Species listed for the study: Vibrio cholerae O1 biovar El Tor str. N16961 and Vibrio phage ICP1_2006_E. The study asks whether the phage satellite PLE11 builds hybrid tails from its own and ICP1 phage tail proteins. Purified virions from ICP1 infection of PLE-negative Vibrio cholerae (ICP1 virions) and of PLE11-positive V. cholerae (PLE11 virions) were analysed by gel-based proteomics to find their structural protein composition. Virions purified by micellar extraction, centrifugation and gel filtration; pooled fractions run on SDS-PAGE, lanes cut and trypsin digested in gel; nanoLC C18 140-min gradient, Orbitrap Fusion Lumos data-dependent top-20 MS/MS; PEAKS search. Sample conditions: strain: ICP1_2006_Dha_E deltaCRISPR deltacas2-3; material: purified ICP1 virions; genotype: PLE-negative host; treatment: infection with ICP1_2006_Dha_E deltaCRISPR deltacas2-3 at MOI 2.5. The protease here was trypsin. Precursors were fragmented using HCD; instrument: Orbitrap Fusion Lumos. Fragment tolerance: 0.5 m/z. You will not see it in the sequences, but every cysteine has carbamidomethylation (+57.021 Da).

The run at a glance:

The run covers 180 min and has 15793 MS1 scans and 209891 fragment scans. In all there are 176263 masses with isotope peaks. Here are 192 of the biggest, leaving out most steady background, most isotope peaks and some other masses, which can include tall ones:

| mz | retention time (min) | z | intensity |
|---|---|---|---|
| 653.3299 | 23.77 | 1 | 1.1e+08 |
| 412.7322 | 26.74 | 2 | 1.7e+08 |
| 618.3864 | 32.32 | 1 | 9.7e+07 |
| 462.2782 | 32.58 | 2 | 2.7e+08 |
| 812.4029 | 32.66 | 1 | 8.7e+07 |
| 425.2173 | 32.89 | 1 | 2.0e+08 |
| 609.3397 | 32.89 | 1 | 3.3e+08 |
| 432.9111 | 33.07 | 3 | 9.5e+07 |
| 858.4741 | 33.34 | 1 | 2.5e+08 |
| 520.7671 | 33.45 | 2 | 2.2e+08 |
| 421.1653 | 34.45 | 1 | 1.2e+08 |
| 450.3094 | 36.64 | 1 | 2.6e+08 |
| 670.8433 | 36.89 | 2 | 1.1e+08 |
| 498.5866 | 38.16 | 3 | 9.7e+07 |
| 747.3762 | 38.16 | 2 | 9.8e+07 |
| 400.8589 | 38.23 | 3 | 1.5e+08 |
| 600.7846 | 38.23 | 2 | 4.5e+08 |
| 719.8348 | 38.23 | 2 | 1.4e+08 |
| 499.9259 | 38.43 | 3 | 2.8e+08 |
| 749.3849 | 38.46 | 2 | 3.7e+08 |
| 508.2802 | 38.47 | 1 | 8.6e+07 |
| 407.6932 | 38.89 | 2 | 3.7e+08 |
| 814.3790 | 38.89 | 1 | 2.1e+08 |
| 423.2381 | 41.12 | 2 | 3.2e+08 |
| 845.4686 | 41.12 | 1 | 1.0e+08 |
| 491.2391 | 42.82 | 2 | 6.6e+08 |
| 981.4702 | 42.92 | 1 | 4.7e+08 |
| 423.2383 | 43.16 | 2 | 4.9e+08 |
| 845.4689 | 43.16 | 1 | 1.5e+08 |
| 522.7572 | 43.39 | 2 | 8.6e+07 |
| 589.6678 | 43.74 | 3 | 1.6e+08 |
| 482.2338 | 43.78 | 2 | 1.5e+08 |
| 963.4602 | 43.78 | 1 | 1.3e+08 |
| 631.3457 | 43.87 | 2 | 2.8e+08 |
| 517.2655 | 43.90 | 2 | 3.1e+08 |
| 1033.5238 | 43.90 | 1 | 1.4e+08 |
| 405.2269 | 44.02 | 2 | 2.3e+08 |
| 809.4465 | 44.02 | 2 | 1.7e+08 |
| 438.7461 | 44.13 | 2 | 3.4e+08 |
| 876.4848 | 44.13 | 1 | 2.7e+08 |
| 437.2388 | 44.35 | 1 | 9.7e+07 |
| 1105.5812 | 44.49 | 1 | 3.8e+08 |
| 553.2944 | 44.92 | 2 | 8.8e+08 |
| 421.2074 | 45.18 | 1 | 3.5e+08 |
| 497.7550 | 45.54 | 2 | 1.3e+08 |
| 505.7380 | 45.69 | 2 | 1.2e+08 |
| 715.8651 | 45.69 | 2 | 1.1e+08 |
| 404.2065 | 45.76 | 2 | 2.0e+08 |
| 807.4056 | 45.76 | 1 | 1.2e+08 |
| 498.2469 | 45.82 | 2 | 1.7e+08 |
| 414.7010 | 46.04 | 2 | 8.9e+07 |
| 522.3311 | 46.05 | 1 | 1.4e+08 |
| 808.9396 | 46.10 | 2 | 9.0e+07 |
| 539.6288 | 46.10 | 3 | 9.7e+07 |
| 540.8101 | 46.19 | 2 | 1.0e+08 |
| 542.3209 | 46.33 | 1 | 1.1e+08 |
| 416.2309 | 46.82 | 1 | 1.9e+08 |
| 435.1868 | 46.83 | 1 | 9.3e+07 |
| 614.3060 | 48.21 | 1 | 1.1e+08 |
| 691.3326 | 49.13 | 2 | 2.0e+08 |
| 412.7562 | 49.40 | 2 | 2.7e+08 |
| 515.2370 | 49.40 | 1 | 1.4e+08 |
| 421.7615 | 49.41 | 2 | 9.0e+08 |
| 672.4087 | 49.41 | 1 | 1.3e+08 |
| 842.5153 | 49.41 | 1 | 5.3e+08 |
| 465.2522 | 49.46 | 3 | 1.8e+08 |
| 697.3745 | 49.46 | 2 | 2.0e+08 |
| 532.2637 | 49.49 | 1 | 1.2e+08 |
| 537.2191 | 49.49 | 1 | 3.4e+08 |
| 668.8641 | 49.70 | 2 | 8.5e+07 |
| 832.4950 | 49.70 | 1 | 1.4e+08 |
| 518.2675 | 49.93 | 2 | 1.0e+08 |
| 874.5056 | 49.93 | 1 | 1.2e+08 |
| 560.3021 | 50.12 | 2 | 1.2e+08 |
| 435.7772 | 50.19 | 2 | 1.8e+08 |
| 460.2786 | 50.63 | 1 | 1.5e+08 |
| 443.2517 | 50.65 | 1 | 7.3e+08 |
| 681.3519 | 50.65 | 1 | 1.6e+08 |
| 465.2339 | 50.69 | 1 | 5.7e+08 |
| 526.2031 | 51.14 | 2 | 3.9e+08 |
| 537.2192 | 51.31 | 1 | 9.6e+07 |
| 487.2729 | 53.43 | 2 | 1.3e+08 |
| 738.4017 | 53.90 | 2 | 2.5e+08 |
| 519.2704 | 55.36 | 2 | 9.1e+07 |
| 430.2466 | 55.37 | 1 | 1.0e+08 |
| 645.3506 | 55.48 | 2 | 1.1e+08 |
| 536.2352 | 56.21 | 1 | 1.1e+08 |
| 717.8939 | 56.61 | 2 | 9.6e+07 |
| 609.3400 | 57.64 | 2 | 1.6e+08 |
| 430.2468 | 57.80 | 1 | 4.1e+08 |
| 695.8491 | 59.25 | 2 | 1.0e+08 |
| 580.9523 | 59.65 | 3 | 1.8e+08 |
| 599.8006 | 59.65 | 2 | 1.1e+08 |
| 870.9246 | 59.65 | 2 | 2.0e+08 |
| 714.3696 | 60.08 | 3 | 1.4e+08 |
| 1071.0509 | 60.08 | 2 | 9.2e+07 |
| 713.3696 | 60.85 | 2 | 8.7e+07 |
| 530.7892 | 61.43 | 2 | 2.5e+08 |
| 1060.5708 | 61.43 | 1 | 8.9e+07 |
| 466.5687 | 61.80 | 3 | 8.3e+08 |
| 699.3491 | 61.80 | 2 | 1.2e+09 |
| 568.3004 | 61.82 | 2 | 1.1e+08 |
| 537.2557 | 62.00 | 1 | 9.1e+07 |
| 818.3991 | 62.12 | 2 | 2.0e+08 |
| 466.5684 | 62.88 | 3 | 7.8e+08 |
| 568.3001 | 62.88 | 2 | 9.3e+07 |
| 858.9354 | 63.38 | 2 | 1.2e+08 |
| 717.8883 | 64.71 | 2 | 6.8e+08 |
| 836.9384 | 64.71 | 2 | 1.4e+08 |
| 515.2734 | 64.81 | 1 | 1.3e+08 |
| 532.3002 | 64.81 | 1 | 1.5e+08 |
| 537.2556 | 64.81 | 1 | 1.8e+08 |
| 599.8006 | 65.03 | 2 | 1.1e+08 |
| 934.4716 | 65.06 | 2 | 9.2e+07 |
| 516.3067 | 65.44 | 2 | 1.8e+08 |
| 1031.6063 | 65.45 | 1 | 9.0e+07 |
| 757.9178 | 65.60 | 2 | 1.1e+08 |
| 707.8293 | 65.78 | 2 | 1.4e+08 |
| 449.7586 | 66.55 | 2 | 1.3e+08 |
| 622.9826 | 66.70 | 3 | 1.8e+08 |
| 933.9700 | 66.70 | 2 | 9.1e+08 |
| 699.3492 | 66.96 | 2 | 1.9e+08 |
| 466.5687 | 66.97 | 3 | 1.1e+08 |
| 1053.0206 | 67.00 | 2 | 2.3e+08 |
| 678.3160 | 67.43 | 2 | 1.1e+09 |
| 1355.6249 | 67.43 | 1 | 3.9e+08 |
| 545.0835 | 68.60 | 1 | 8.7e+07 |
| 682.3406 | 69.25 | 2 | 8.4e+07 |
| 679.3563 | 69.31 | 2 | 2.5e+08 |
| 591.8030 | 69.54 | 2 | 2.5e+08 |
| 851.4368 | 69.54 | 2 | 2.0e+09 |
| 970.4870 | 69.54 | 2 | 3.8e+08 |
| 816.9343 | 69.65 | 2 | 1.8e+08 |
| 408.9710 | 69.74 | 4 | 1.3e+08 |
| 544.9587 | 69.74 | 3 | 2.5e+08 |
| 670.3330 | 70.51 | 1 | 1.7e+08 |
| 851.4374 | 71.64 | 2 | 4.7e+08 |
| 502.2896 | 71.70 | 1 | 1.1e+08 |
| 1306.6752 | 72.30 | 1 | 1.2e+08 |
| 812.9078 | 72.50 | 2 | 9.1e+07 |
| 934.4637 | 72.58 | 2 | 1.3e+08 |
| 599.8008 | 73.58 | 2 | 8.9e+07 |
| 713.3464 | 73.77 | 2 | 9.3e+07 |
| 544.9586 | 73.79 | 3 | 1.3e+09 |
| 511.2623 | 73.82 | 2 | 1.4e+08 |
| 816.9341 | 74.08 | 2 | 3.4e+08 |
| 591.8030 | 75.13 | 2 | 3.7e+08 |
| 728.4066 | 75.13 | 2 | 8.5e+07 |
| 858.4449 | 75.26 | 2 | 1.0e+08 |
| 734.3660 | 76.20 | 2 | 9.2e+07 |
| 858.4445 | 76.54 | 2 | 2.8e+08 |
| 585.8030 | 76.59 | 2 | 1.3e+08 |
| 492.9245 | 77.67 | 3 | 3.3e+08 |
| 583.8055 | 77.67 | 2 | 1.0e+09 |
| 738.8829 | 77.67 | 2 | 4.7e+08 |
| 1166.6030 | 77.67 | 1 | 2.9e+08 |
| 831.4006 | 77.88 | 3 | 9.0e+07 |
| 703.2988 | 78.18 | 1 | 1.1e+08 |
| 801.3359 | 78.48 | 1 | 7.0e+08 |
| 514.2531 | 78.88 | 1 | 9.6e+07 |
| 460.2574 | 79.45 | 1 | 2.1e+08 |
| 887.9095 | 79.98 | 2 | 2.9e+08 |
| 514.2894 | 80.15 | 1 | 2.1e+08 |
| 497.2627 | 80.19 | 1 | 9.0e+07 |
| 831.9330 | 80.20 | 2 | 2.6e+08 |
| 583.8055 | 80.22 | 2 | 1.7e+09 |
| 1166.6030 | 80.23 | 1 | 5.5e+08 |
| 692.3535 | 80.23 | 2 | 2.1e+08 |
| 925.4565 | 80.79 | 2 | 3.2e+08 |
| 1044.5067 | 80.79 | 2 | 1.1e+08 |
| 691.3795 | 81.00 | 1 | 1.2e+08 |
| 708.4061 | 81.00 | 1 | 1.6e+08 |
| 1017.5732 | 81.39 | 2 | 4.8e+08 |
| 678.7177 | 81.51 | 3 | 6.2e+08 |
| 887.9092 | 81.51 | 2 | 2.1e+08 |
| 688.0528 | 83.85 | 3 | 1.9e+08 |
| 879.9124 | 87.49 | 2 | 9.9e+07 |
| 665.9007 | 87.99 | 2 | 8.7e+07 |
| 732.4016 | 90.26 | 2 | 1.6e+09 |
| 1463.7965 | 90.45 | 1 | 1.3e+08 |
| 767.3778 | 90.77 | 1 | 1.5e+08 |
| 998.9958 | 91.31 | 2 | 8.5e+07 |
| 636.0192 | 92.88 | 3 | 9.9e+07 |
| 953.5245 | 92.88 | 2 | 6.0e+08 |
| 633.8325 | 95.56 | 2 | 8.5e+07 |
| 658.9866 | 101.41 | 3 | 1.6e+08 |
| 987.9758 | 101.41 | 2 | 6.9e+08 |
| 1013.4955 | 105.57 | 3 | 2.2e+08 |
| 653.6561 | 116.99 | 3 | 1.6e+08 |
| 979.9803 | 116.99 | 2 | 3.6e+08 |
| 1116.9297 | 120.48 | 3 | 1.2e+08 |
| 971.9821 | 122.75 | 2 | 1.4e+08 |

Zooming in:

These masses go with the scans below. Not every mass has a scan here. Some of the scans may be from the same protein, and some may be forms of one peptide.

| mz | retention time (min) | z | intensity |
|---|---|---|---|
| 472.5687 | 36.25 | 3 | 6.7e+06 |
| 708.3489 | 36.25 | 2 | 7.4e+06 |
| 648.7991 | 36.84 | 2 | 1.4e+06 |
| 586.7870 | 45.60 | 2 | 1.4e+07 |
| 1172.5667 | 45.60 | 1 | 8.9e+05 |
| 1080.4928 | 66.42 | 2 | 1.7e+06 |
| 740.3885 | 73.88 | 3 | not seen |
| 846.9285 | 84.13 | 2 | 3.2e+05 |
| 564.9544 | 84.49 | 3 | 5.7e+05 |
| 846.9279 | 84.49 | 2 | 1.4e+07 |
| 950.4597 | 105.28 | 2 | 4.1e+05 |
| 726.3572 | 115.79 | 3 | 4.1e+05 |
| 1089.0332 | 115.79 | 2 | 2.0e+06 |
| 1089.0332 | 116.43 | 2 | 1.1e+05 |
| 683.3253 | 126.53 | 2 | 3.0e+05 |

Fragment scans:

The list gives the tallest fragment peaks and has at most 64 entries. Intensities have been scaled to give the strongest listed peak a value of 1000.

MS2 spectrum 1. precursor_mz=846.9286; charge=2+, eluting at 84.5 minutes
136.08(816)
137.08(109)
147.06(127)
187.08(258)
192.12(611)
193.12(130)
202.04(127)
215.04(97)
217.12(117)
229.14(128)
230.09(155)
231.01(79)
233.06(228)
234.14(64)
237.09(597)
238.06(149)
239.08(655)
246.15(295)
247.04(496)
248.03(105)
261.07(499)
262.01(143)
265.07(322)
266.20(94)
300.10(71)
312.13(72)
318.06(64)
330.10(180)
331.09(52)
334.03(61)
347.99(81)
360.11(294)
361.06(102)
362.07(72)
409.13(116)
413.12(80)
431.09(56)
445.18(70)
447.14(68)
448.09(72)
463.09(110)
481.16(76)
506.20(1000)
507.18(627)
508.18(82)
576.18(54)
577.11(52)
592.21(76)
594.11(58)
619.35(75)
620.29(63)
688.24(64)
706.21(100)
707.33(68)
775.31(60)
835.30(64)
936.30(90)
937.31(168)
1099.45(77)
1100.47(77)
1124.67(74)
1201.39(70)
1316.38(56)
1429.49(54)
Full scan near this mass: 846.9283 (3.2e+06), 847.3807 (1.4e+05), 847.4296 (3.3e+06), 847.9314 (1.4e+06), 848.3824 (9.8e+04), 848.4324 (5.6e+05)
Candidate: YTLDTYTESLPYVK
Reliability: 99%
From: Uncharacterized protein ORF74 (ORF74, F1D196, Vibrio phage ICP1)
Peak identities: 147.06: y1, 229.14: y2-NH3, 237.09: a2, 246.15: y2, 247.04: b2-H2O, 265.07: b2, 360.11: b3-H2O, 361.06: b3-H2O iso1, 409.13: y3, 506.20: y4, 576.18: b5-H2O, 594.11: b5, 619.35: y5, 835.30: y7, 1099.45: y9, 1429.49: b12-H2O

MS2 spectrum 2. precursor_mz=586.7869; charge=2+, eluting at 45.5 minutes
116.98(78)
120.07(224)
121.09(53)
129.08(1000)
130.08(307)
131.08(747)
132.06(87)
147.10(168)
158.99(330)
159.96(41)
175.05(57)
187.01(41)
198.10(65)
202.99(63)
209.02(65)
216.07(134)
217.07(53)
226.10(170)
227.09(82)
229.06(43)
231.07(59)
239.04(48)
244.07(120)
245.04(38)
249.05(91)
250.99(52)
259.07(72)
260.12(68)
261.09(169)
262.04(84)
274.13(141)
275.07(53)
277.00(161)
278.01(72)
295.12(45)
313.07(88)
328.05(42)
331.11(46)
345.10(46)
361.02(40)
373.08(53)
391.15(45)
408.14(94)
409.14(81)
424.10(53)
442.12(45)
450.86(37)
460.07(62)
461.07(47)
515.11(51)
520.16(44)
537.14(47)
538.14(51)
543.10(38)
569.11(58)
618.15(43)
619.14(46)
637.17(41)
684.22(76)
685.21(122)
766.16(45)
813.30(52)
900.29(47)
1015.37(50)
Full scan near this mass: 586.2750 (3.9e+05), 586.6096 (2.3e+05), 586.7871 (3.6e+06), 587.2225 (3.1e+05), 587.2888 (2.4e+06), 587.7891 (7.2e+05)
Candidate: SADSKFEFNK
Reliability: 99%
From: Uncharacterized protein ORF74 (ORF74, F1D196, Vibrio phage ICP1)
Peak identities: 120.07: immonium F, 129.08: y1-H2O, 131.08: a2, 147.10: y1, 158.99: b2, 244.07: y2-NH3, 261.09: y2, 274.13: b3, 361.02: b4, 391.15: y3-NH3, 408.14: y3, 520.16: y4-NH3, 537.14: y4, 618.15: b6-H2O, 619.14: b6-NH3, 684.22: y5

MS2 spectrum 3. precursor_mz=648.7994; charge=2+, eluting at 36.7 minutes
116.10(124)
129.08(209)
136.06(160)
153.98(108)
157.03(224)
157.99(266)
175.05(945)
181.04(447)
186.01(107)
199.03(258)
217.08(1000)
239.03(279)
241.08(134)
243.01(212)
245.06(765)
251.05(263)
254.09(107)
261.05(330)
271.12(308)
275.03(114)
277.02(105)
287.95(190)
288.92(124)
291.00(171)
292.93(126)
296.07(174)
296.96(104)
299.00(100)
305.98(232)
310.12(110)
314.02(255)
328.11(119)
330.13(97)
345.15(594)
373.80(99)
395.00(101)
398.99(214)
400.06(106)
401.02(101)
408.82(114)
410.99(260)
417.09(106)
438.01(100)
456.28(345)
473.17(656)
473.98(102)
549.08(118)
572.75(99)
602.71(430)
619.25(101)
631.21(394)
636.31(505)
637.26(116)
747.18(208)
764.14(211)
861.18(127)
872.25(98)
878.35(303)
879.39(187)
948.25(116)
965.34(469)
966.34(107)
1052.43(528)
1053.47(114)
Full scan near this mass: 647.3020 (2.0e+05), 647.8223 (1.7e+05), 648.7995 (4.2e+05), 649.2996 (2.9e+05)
Candidate: DESSNQYQGLR
Reliability: 99%
From: Uncharacterized protein ORF74 (ORF74, F1D196, Vibrio phage ICP1)
Peak identities: 136.06: immonium Y, 157.03: y1-H2O, 157.99: y1-NH3, 175.05: y1, 217.08: a2, 245.06: b2, 271.12: y2-NH3, 314.02: b3-H2O, 328.11: y3-NH3, 345.15: y3, 473.17: y4, 473.98: y4 iso1, 619.25: y5-NH3, 636.31: y5, 637.26: y5 iso1, 878.35: y7, 879.39: y7 iso1, 965.34: y8, 966.34: y8 iso1, 1052.43: y9, 1053.47: y9 iso1

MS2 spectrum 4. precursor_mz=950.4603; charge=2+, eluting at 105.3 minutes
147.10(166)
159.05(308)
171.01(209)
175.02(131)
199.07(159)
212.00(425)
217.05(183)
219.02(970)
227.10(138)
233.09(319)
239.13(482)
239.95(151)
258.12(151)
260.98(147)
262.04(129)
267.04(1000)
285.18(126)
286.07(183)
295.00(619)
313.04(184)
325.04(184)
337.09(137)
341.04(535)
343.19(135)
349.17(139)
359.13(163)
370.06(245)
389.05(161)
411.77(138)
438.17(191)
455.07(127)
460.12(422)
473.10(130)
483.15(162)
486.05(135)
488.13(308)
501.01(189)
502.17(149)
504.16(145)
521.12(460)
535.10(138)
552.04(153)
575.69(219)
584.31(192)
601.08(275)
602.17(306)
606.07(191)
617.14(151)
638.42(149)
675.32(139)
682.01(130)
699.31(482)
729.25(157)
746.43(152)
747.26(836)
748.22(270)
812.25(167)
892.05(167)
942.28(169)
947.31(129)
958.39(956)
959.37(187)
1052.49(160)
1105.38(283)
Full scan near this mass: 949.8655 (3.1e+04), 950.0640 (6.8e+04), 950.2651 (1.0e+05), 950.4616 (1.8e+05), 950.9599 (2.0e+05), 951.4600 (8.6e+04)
Candidate: YMLGDNTFPNPENFIK
Reliability: 90%
From: Uncharacterized protein ORF74 (ORF74, F1D196, Vibrio phage ICP1)
Peak identities: 147.10: y1, 267.04: a2, 295.00: b2, 504.16: y4-NH3, 521.12: y4, 552.04: a5, 729.25: y6-H2O, 747.26: y6, 748.22: y6 iso1, 942.28: b8, 958.39: y8, 959.37: y8 iso1, 1105.38: y9

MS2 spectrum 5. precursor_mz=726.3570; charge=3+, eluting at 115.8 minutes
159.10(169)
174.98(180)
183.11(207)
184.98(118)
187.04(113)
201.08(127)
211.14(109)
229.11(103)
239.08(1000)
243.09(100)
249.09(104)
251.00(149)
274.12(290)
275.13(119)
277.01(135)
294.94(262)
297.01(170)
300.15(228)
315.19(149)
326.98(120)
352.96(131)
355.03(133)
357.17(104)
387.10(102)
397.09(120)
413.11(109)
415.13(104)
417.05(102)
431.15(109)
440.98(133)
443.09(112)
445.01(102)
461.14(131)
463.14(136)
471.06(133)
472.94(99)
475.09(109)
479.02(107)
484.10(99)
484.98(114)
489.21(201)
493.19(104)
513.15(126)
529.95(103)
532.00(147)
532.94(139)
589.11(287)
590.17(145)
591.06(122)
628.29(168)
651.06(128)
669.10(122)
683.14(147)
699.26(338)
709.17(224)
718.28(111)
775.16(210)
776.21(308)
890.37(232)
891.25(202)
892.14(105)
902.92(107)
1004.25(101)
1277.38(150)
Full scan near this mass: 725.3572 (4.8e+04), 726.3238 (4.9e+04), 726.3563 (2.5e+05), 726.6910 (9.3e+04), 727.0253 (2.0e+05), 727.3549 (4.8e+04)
Candidate: ADIYLDPLTGDIDWGEEVR
Reliability: 99%
From: Uncharacterized protein ORF74 (ORF74, F1D196, Vibrio phage ICP1)
Peak identities: 174.98: y1, 187.04: b2, 274.12: y2, 300.15: b3, 463.14: b4, 532.00: y4, 589.11: y5, 590.17: y5 iso1, 775.16: y6, 890.37: y7

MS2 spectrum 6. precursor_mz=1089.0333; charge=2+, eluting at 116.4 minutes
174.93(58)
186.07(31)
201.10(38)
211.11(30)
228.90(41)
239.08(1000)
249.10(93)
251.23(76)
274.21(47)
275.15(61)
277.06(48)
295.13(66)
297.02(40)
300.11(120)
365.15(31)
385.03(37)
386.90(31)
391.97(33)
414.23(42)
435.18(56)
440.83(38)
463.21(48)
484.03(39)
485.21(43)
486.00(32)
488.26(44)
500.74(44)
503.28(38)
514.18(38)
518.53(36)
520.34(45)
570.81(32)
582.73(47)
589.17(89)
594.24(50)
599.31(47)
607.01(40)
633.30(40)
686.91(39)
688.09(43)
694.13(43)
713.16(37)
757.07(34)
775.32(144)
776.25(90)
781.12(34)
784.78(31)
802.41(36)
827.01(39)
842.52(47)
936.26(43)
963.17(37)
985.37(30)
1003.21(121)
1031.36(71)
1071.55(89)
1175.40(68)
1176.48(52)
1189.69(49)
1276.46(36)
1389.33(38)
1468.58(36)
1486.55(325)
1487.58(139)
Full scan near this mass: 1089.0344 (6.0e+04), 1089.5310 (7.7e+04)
The same neutral mass as scan 5, at another charge. Recurring here: that scan's b3, b4, y1, y2, y5 and y6.
Candidate: ADIYLDPLTGDIDWGEEVR
Reliability: 99%
From: Uncharacterized protein ORF74 (ORF74, F1D196, Vibrio phage ICP1)
Peak identities: 174.93: y1, 274.21: y2, 300.11: b3, 385.03: y3-H2O, 435.18: a4, 463.21: b4, 514.18: y4-H2O, 589.17: y5, 775.32: y6, 776.25: y6 iso1, 1003.21: y8, 1175.40: y10, 1176.48: y10 iso1, 1276.46: y11, 1468.58: y13-H2O, 1486.55: y13, 1487.58: y13 iso1

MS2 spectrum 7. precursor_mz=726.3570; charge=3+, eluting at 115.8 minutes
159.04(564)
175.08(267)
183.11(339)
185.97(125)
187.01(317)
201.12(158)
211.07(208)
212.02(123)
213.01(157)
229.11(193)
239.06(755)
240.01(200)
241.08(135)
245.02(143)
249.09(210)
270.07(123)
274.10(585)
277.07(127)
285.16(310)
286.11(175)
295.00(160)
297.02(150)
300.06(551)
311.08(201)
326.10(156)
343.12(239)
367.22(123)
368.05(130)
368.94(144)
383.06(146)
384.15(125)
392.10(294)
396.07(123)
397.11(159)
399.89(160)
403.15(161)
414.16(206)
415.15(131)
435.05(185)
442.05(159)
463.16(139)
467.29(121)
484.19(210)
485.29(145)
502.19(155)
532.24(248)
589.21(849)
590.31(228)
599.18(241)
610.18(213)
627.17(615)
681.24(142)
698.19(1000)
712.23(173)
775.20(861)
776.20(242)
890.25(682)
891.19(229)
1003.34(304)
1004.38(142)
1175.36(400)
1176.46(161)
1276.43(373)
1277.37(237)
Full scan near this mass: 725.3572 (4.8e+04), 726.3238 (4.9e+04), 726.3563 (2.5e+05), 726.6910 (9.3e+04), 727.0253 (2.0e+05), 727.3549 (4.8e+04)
The same precursor as scan 5 and at about the same time. Shared peaks include scan 5's b3, b4, y1, y2, y4, y5, y6 and y7.
Candidate: ADIYLDPLTGDIDWGEEVR
Reliability: 99%
From: Uncharacterized protein ORF74 (ORF74, F1D196, Vibrio phage ICP1)
Peak identities: 159.04: immonium W, 175.08: y1, 187.01: b2, 274.10: y2, 300.06: b3, 403.15: y3, 463.16: b4, 502.19: y8++ or b9++, 532.24: y4, 589.21: y5, 590.31: y5 iso1, 775.20: y6, 776.20: y6 iso1, 890.25: y7, 891.19: y7 iso1, 1003.34: y8, 1004.38: y8 iso1, 1175.36: y10, 1176.46: y10 iso1, 1276.43: y11, 1277.37: y11 iso1

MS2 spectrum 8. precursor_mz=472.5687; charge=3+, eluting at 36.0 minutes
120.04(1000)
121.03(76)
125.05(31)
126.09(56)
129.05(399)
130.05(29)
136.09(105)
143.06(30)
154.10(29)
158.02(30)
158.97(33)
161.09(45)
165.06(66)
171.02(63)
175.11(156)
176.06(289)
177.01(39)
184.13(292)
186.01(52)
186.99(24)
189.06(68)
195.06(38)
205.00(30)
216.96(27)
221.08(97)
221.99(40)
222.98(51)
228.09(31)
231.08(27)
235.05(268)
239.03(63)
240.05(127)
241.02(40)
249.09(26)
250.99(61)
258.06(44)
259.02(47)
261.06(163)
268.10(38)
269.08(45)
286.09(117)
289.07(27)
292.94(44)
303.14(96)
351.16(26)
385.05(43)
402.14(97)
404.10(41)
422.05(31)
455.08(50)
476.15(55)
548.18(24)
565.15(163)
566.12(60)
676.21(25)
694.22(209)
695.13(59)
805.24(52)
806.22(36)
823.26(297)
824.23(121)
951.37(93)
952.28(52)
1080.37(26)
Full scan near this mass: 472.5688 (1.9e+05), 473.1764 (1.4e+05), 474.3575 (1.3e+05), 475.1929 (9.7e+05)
Candidate: FTSEKEEYVQR
Reliability: 99%
From: Uncharacterized protein ORF74 (ORF74, F1D196, Vibrio phage ICP1)
Peak identities: 120.04: immonium F, 136.09: immonium Y, 158.02: y1-NH3, 175.11: y1, 221.08: a2, 231.08: b2-H2O, 249.09: b2, 286.09: y2-NH3, 303.14: y2, 402.14: y3, 476.15: y7++, 565.15: y4, 566.12: y4 iso1, 676.21: y5-H2O, 694.22: y5, 695.13: y5 iso1, 805.24: y6-H2O, 823.26: y6, 824.23: y6 iso1, 951.37: y7, 952.28: y7 iso1, 1080.37: y8

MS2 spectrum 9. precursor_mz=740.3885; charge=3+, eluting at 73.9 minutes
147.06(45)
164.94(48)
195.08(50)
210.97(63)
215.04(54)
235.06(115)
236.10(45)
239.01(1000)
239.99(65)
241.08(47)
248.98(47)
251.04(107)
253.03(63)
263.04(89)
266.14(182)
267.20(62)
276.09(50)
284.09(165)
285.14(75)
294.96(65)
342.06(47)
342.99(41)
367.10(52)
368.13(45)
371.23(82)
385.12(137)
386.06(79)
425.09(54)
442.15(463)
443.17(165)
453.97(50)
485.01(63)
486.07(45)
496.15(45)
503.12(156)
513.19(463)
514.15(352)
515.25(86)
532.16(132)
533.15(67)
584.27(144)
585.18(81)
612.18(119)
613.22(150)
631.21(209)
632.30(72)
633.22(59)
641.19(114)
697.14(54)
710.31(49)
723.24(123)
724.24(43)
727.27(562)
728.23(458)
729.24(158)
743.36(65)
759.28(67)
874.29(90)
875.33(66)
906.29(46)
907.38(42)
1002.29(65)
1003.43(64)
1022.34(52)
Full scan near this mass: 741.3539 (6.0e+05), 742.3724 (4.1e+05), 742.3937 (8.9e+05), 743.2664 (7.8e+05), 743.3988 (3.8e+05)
Candidate: unidentified

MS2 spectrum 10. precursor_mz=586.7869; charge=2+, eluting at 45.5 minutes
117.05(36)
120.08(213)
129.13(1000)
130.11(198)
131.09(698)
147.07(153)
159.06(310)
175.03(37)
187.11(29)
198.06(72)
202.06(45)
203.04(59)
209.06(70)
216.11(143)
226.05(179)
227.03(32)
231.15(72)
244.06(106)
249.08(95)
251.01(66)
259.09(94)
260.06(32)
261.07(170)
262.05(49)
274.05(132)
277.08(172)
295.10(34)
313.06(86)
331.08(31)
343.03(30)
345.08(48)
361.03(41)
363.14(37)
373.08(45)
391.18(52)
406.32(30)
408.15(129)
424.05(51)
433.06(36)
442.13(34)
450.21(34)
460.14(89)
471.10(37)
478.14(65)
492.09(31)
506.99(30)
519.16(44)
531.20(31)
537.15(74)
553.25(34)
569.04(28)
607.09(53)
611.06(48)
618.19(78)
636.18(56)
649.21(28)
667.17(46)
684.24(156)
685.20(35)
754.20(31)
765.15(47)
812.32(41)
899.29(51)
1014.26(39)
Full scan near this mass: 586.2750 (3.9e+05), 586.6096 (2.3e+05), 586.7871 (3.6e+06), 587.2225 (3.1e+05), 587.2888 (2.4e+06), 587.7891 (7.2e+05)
The same precursor as scan 2 and at about the same time. The peaks in common include scan 2's b2, b3, b4, y1, y2, y3, y4 and y5.
Candidate: SADSKFEFNK
Reliability: 99%
From: Uncharacterized protein ORF74 (ORF74, F1D196, Vibrio phage ICP1)
Peak identities: 120.08: immonium F, 129.13: y1-H2O, 131.09: a2, 147.07: y1, 159.06: b2, 244.06: y2-NH3, 261.07: y2, 274.05: b3, 343.03: b4-H2O, 361.03: b4, 391.18: y3-NH3, 408.15: y3, 450.21: y7++, 471.10: b5-H2O, 519.16: y4-H2O, 537.15: y4, 618.19: b6-H2O, 636.18: b6, 667.17: y5-NH3, 684.24: y5, 685.20: y5 iso1, 812.32: y6

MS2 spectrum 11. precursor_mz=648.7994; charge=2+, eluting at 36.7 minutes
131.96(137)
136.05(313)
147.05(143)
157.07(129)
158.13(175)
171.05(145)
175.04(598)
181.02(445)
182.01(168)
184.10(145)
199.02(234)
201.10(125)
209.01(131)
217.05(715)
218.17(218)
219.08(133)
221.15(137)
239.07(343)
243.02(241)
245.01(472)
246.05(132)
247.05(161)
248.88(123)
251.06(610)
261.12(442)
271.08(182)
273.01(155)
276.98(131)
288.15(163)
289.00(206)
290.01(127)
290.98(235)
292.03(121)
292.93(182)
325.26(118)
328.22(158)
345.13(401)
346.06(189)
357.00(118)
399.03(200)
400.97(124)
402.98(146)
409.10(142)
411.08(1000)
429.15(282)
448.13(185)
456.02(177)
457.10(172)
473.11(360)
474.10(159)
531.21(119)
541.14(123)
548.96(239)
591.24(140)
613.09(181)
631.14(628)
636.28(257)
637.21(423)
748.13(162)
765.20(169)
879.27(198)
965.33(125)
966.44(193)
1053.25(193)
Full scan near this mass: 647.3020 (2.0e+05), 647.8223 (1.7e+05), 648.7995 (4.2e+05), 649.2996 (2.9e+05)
Same precursor as scan 3 and at about the same time. Recurring here: scan 3's b2, y1, y3, y4, y5 and y8.
Candidate: DESSNQYQGLR
Reliability: 99%
From: Uncharacterized protein ORF74 (ORF74, F1D196, Vibrio phage ICP1)
Peak identities: 136.05: immonium Y, 157.07: y1-H2O, 175.04: y1, 217.05: a2, 245.01: b2, 271.08: y2-NH3, 288.15: y2, 345.13: y3, 400.97: b4-H2O, 473.11: y4, 591.24: y10++, 636.28: y5, 965.33: y8

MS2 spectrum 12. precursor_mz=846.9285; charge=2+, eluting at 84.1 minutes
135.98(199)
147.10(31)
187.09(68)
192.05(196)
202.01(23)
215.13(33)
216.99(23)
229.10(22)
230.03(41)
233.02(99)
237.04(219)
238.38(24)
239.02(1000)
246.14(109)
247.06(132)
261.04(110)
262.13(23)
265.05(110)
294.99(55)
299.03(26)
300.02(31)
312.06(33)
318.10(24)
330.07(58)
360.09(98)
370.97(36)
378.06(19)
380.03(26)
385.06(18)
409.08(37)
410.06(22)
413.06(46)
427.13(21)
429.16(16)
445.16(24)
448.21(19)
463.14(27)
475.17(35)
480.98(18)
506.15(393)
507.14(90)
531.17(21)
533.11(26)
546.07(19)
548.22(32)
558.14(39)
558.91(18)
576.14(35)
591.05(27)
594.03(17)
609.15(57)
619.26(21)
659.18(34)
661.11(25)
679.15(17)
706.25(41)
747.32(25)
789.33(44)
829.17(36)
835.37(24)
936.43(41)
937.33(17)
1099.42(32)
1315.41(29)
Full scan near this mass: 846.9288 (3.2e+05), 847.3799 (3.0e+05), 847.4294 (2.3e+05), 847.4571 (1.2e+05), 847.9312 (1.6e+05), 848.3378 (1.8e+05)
The same precursor as scan 1 and at about the same time. Shared peaks include scan 1's b2, y1, y2, y3, y4, y5, y7 and y9.
Candidate: YTLDTYTESLPYVK
Reliability: 99%
From: Uncharacterized protein ORF74 (ORF74, F1D196, Vibrio phage ICP1)
Peak identities: 147.10: y1, 229.10: y2-NH3, 237.04: a2, 246.14: y2, 247.06: b2-H2O, 265.05: b2, 360.09: b3-H2O, 378.06: b3, 409.08: y3, 475.17: b4-H2O, 506.15: y4, 507.14: y4 iso1, 576.14: b5-H2O, 619.26: y5, 706.25: y6, 835.37: y7, 936.43: y8, 937.33: y8 iso1, 1099.42: y9, 1315.41: y11

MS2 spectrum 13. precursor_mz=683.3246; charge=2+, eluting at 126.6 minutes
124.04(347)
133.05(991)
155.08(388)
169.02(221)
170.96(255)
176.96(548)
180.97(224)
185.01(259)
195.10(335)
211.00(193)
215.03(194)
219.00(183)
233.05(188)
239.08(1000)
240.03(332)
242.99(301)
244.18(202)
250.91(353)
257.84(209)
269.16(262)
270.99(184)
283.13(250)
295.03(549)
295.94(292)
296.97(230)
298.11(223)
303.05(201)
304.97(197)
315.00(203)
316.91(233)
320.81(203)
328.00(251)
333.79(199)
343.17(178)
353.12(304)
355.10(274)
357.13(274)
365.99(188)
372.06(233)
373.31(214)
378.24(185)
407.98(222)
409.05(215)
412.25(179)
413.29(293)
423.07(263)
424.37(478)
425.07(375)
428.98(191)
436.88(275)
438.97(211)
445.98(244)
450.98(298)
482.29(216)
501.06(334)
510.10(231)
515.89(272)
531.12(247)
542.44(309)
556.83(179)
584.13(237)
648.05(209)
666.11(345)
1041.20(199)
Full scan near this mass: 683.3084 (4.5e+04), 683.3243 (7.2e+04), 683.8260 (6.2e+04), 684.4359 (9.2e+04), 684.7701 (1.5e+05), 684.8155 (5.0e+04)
Candidate: no peptide assigned

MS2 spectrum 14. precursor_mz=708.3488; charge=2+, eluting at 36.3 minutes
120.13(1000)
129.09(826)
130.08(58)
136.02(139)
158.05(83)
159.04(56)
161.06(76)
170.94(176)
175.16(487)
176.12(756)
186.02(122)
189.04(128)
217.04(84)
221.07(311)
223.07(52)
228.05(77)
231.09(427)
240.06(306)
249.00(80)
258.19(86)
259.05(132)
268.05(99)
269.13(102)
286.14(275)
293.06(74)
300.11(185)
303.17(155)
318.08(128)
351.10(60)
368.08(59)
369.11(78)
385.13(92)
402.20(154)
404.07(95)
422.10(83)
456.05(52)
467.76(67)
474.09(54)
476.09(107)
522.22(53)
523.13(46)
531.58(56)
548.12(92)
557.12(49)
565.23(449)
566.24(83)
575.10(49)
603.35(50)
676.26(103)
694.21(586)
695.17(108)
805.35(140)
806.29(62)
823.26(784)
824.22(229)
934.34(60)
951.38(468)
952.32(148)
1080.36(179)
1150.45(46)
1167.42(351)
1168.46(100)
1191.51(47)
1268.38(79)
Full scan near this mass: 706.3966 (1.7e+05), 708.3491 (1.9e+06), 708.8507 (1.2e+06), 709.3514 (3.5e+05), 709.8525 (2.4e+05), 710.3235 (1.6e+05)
The same neutral mass as scan 8, at another charge and at about the same time. Shared peaks include that scan's y2, y3, y4, y5, y6, y7, y7++ and y8.
Candidate: FTSEKEEYVQR
Reliability: 99%
From: Uncharacterized protein ORF74 (ORF74, F1D196, Vibrio phage ICP1)
Peak identities: 136.02: immonium Y, 158.05: y1-NH3, 175.16: y1, 221.07: a2, 231.09: b2-H2O, 249.00: b2, 286.14: y2-NH3, 303.17: y2, 318.08: b3-H2O, 385.13: y3-NH3, 402.20: y3, 476.09: y7++, 548.12: y4-NH3 or b9-H2O++, 557.12: b9++, 565.23: y4, 566.24: y4 iso1, 676.26: y5-H2O, 694.21: y5, 695.17: y5 iso1, 805.35: y6-H2O, 823.26: y6, 824.22: y6 iso1, 934.34: y7-NH3, 951.38: y7, 952.32: y7 iso1, 1080.36: y8, 1150.45: y9-NH3, 1167.42: y9, 1168.46: y9 iso1, 1268.38: y10

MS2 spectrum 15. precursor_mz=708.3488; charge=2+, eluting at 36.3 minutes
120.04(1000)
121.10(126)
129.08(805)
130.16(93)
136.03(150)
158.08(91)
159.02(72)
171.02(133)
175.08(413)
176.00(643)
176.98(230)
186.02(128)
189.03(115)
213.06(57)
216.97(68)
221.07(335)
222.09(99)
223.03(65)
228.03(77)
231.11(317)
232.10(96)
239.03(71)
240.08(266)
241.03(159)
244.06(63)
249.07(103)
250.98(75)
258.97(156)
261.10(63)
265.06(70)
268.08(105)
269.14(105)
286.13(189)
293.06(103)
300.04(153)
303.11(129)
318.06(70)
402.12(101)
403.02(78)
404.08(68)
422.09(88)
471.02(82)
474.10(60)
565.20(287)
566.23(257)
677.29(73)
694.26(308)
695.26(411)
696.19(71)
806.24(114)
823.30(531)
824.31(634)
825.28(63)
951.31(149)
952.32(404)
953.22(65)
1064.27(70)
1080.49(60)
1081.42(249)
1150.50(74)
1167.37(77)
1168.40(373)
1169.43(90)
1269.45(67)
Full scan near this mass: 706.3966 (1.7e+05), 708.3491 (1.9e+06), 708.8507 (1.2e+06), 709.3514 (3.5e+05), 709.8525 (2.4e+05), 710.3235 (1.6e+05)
Same precursor as scan 14 and at about the same time. Recurring here: that scan's y2, y3, y4, y5, y6, y7, y8 and y9.
Candidate: FTSEKEEYVQR
Reliability: 99%
From: Uncharacterized protein ORF74 (ORF74, F1D196, Vibrio phage ICP1)
Peak identities: 136.03: immonium Y, 158.08: y1-NH3, 175.08: y1, 221.07: a2, 231.11: b2-H2O, 249.07: b2, 286.13: y2-NH3, 303.11: y2, 318.06: b3-H2O, 402.12: y3, 565.20: y4, 677.29: y5-NH3, 694.26: y5, 806.24: y6-NH3, 823.30: y6, 951.31: y7, 1080.49: y8, 1150.50: y9-NH3, 1167.37: y9

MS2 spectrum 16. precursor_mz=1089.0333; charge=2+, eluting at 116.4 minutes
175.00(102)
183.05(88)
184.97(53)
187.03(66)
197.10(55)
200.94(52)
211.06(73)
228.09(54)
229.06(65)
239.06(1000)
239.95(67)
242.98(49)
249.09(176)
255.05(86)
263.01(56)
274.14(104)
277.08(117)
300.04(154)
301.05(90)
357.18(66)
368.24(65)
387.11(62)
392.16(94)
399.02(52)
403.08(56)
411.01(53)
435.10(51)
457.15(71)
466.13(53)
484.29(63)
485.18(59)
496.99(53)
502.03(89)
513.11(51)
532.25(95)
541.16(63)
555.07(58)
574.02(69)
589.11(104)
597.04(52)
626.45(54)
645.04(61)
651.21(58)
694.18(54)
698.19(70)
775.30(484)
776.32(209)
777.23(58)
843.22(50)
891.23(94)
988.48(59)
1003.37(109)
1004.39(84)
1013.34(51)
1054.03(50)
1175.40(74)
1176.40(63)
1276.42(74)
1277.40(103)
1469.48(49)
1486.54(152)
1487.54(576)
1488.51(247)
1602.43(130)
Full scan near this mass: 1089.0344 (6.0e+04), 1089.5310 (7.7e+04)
Same precursor as scan 6 and at about the same time. The peaks in common include scan 6's y1, y2, y5, y6, y8, y10, y11 and y13.
Candidate: ADIYLDPLTGDIDWGEEVR
Reliability: 99%
From: Uncharacterized protein ORF74 (ORF74, F1D196, Vibrio phage ICP1)
Peak identities: 175.00: y1, 187.03: b2, 274.14: y2, 300.04: b3, 403.08: y3, 435.10: a4, 532.25: y4, 589.11: y5, 775.30: y6, 776.32: y6 iso1, 1003.37: y8, 1004.39: y8 iso1, 1175.40: y10, 1176.40: y10 iso1, 1276.42: y11, 1486.54: y13

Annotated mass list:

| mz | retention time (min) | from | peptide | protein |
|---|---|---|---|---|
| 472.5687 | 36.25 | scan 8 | FTSEKEEYVQR | ORF74 |
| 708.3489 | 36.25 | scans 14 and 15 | FTSEKEEYVQR | ORF74 |
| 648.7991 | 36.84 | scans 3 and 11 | DESSNQYQGLR | ORF74 |
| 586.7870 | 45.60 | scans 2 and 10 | SADSKFEFNK | ORF74 |
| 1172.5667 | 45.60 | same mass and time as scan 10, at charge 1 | SADSKFEFNK | ORF74 |
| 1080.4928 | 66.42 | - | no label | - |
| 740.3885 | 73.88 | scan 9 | no label | - |
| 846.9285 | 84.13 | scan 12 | YTLDTYTESLPYVK | ORF74 |
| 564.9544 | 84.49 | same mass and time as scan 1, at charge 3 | YTLDTYTESLPYVK | ORF74 |
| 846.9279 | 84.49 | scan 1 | YTLDTYTESLPYVK | ORF74 |
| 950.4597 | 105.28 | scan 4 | YMLGDNTFPNPENFIK | ORF74 |
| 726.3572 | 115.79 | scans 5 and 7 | ADIYLDPLTGDIDWGEEVR | ORF74 |
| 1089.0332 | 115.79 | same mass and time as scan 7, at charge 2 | ADIYLDPLTGDIDWGEEVR | ORF74 |
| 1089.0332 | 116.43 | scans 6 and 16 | ADIYLDPLTGDIDWGEEVR | ORF74 |
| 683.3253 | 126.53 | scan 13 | no label | - |

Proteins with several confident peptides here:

- Scans 1, 2, 3, 4, 5, 6, 7, 8, 10, 11, 12, 14, 15 and 16: 6 peptides of Uncharacterized protein ORF74 (ORF74, F1D196, Vibrio phage ICP1). These scans cover residues 2-31 and 56-106 of its 134 residues.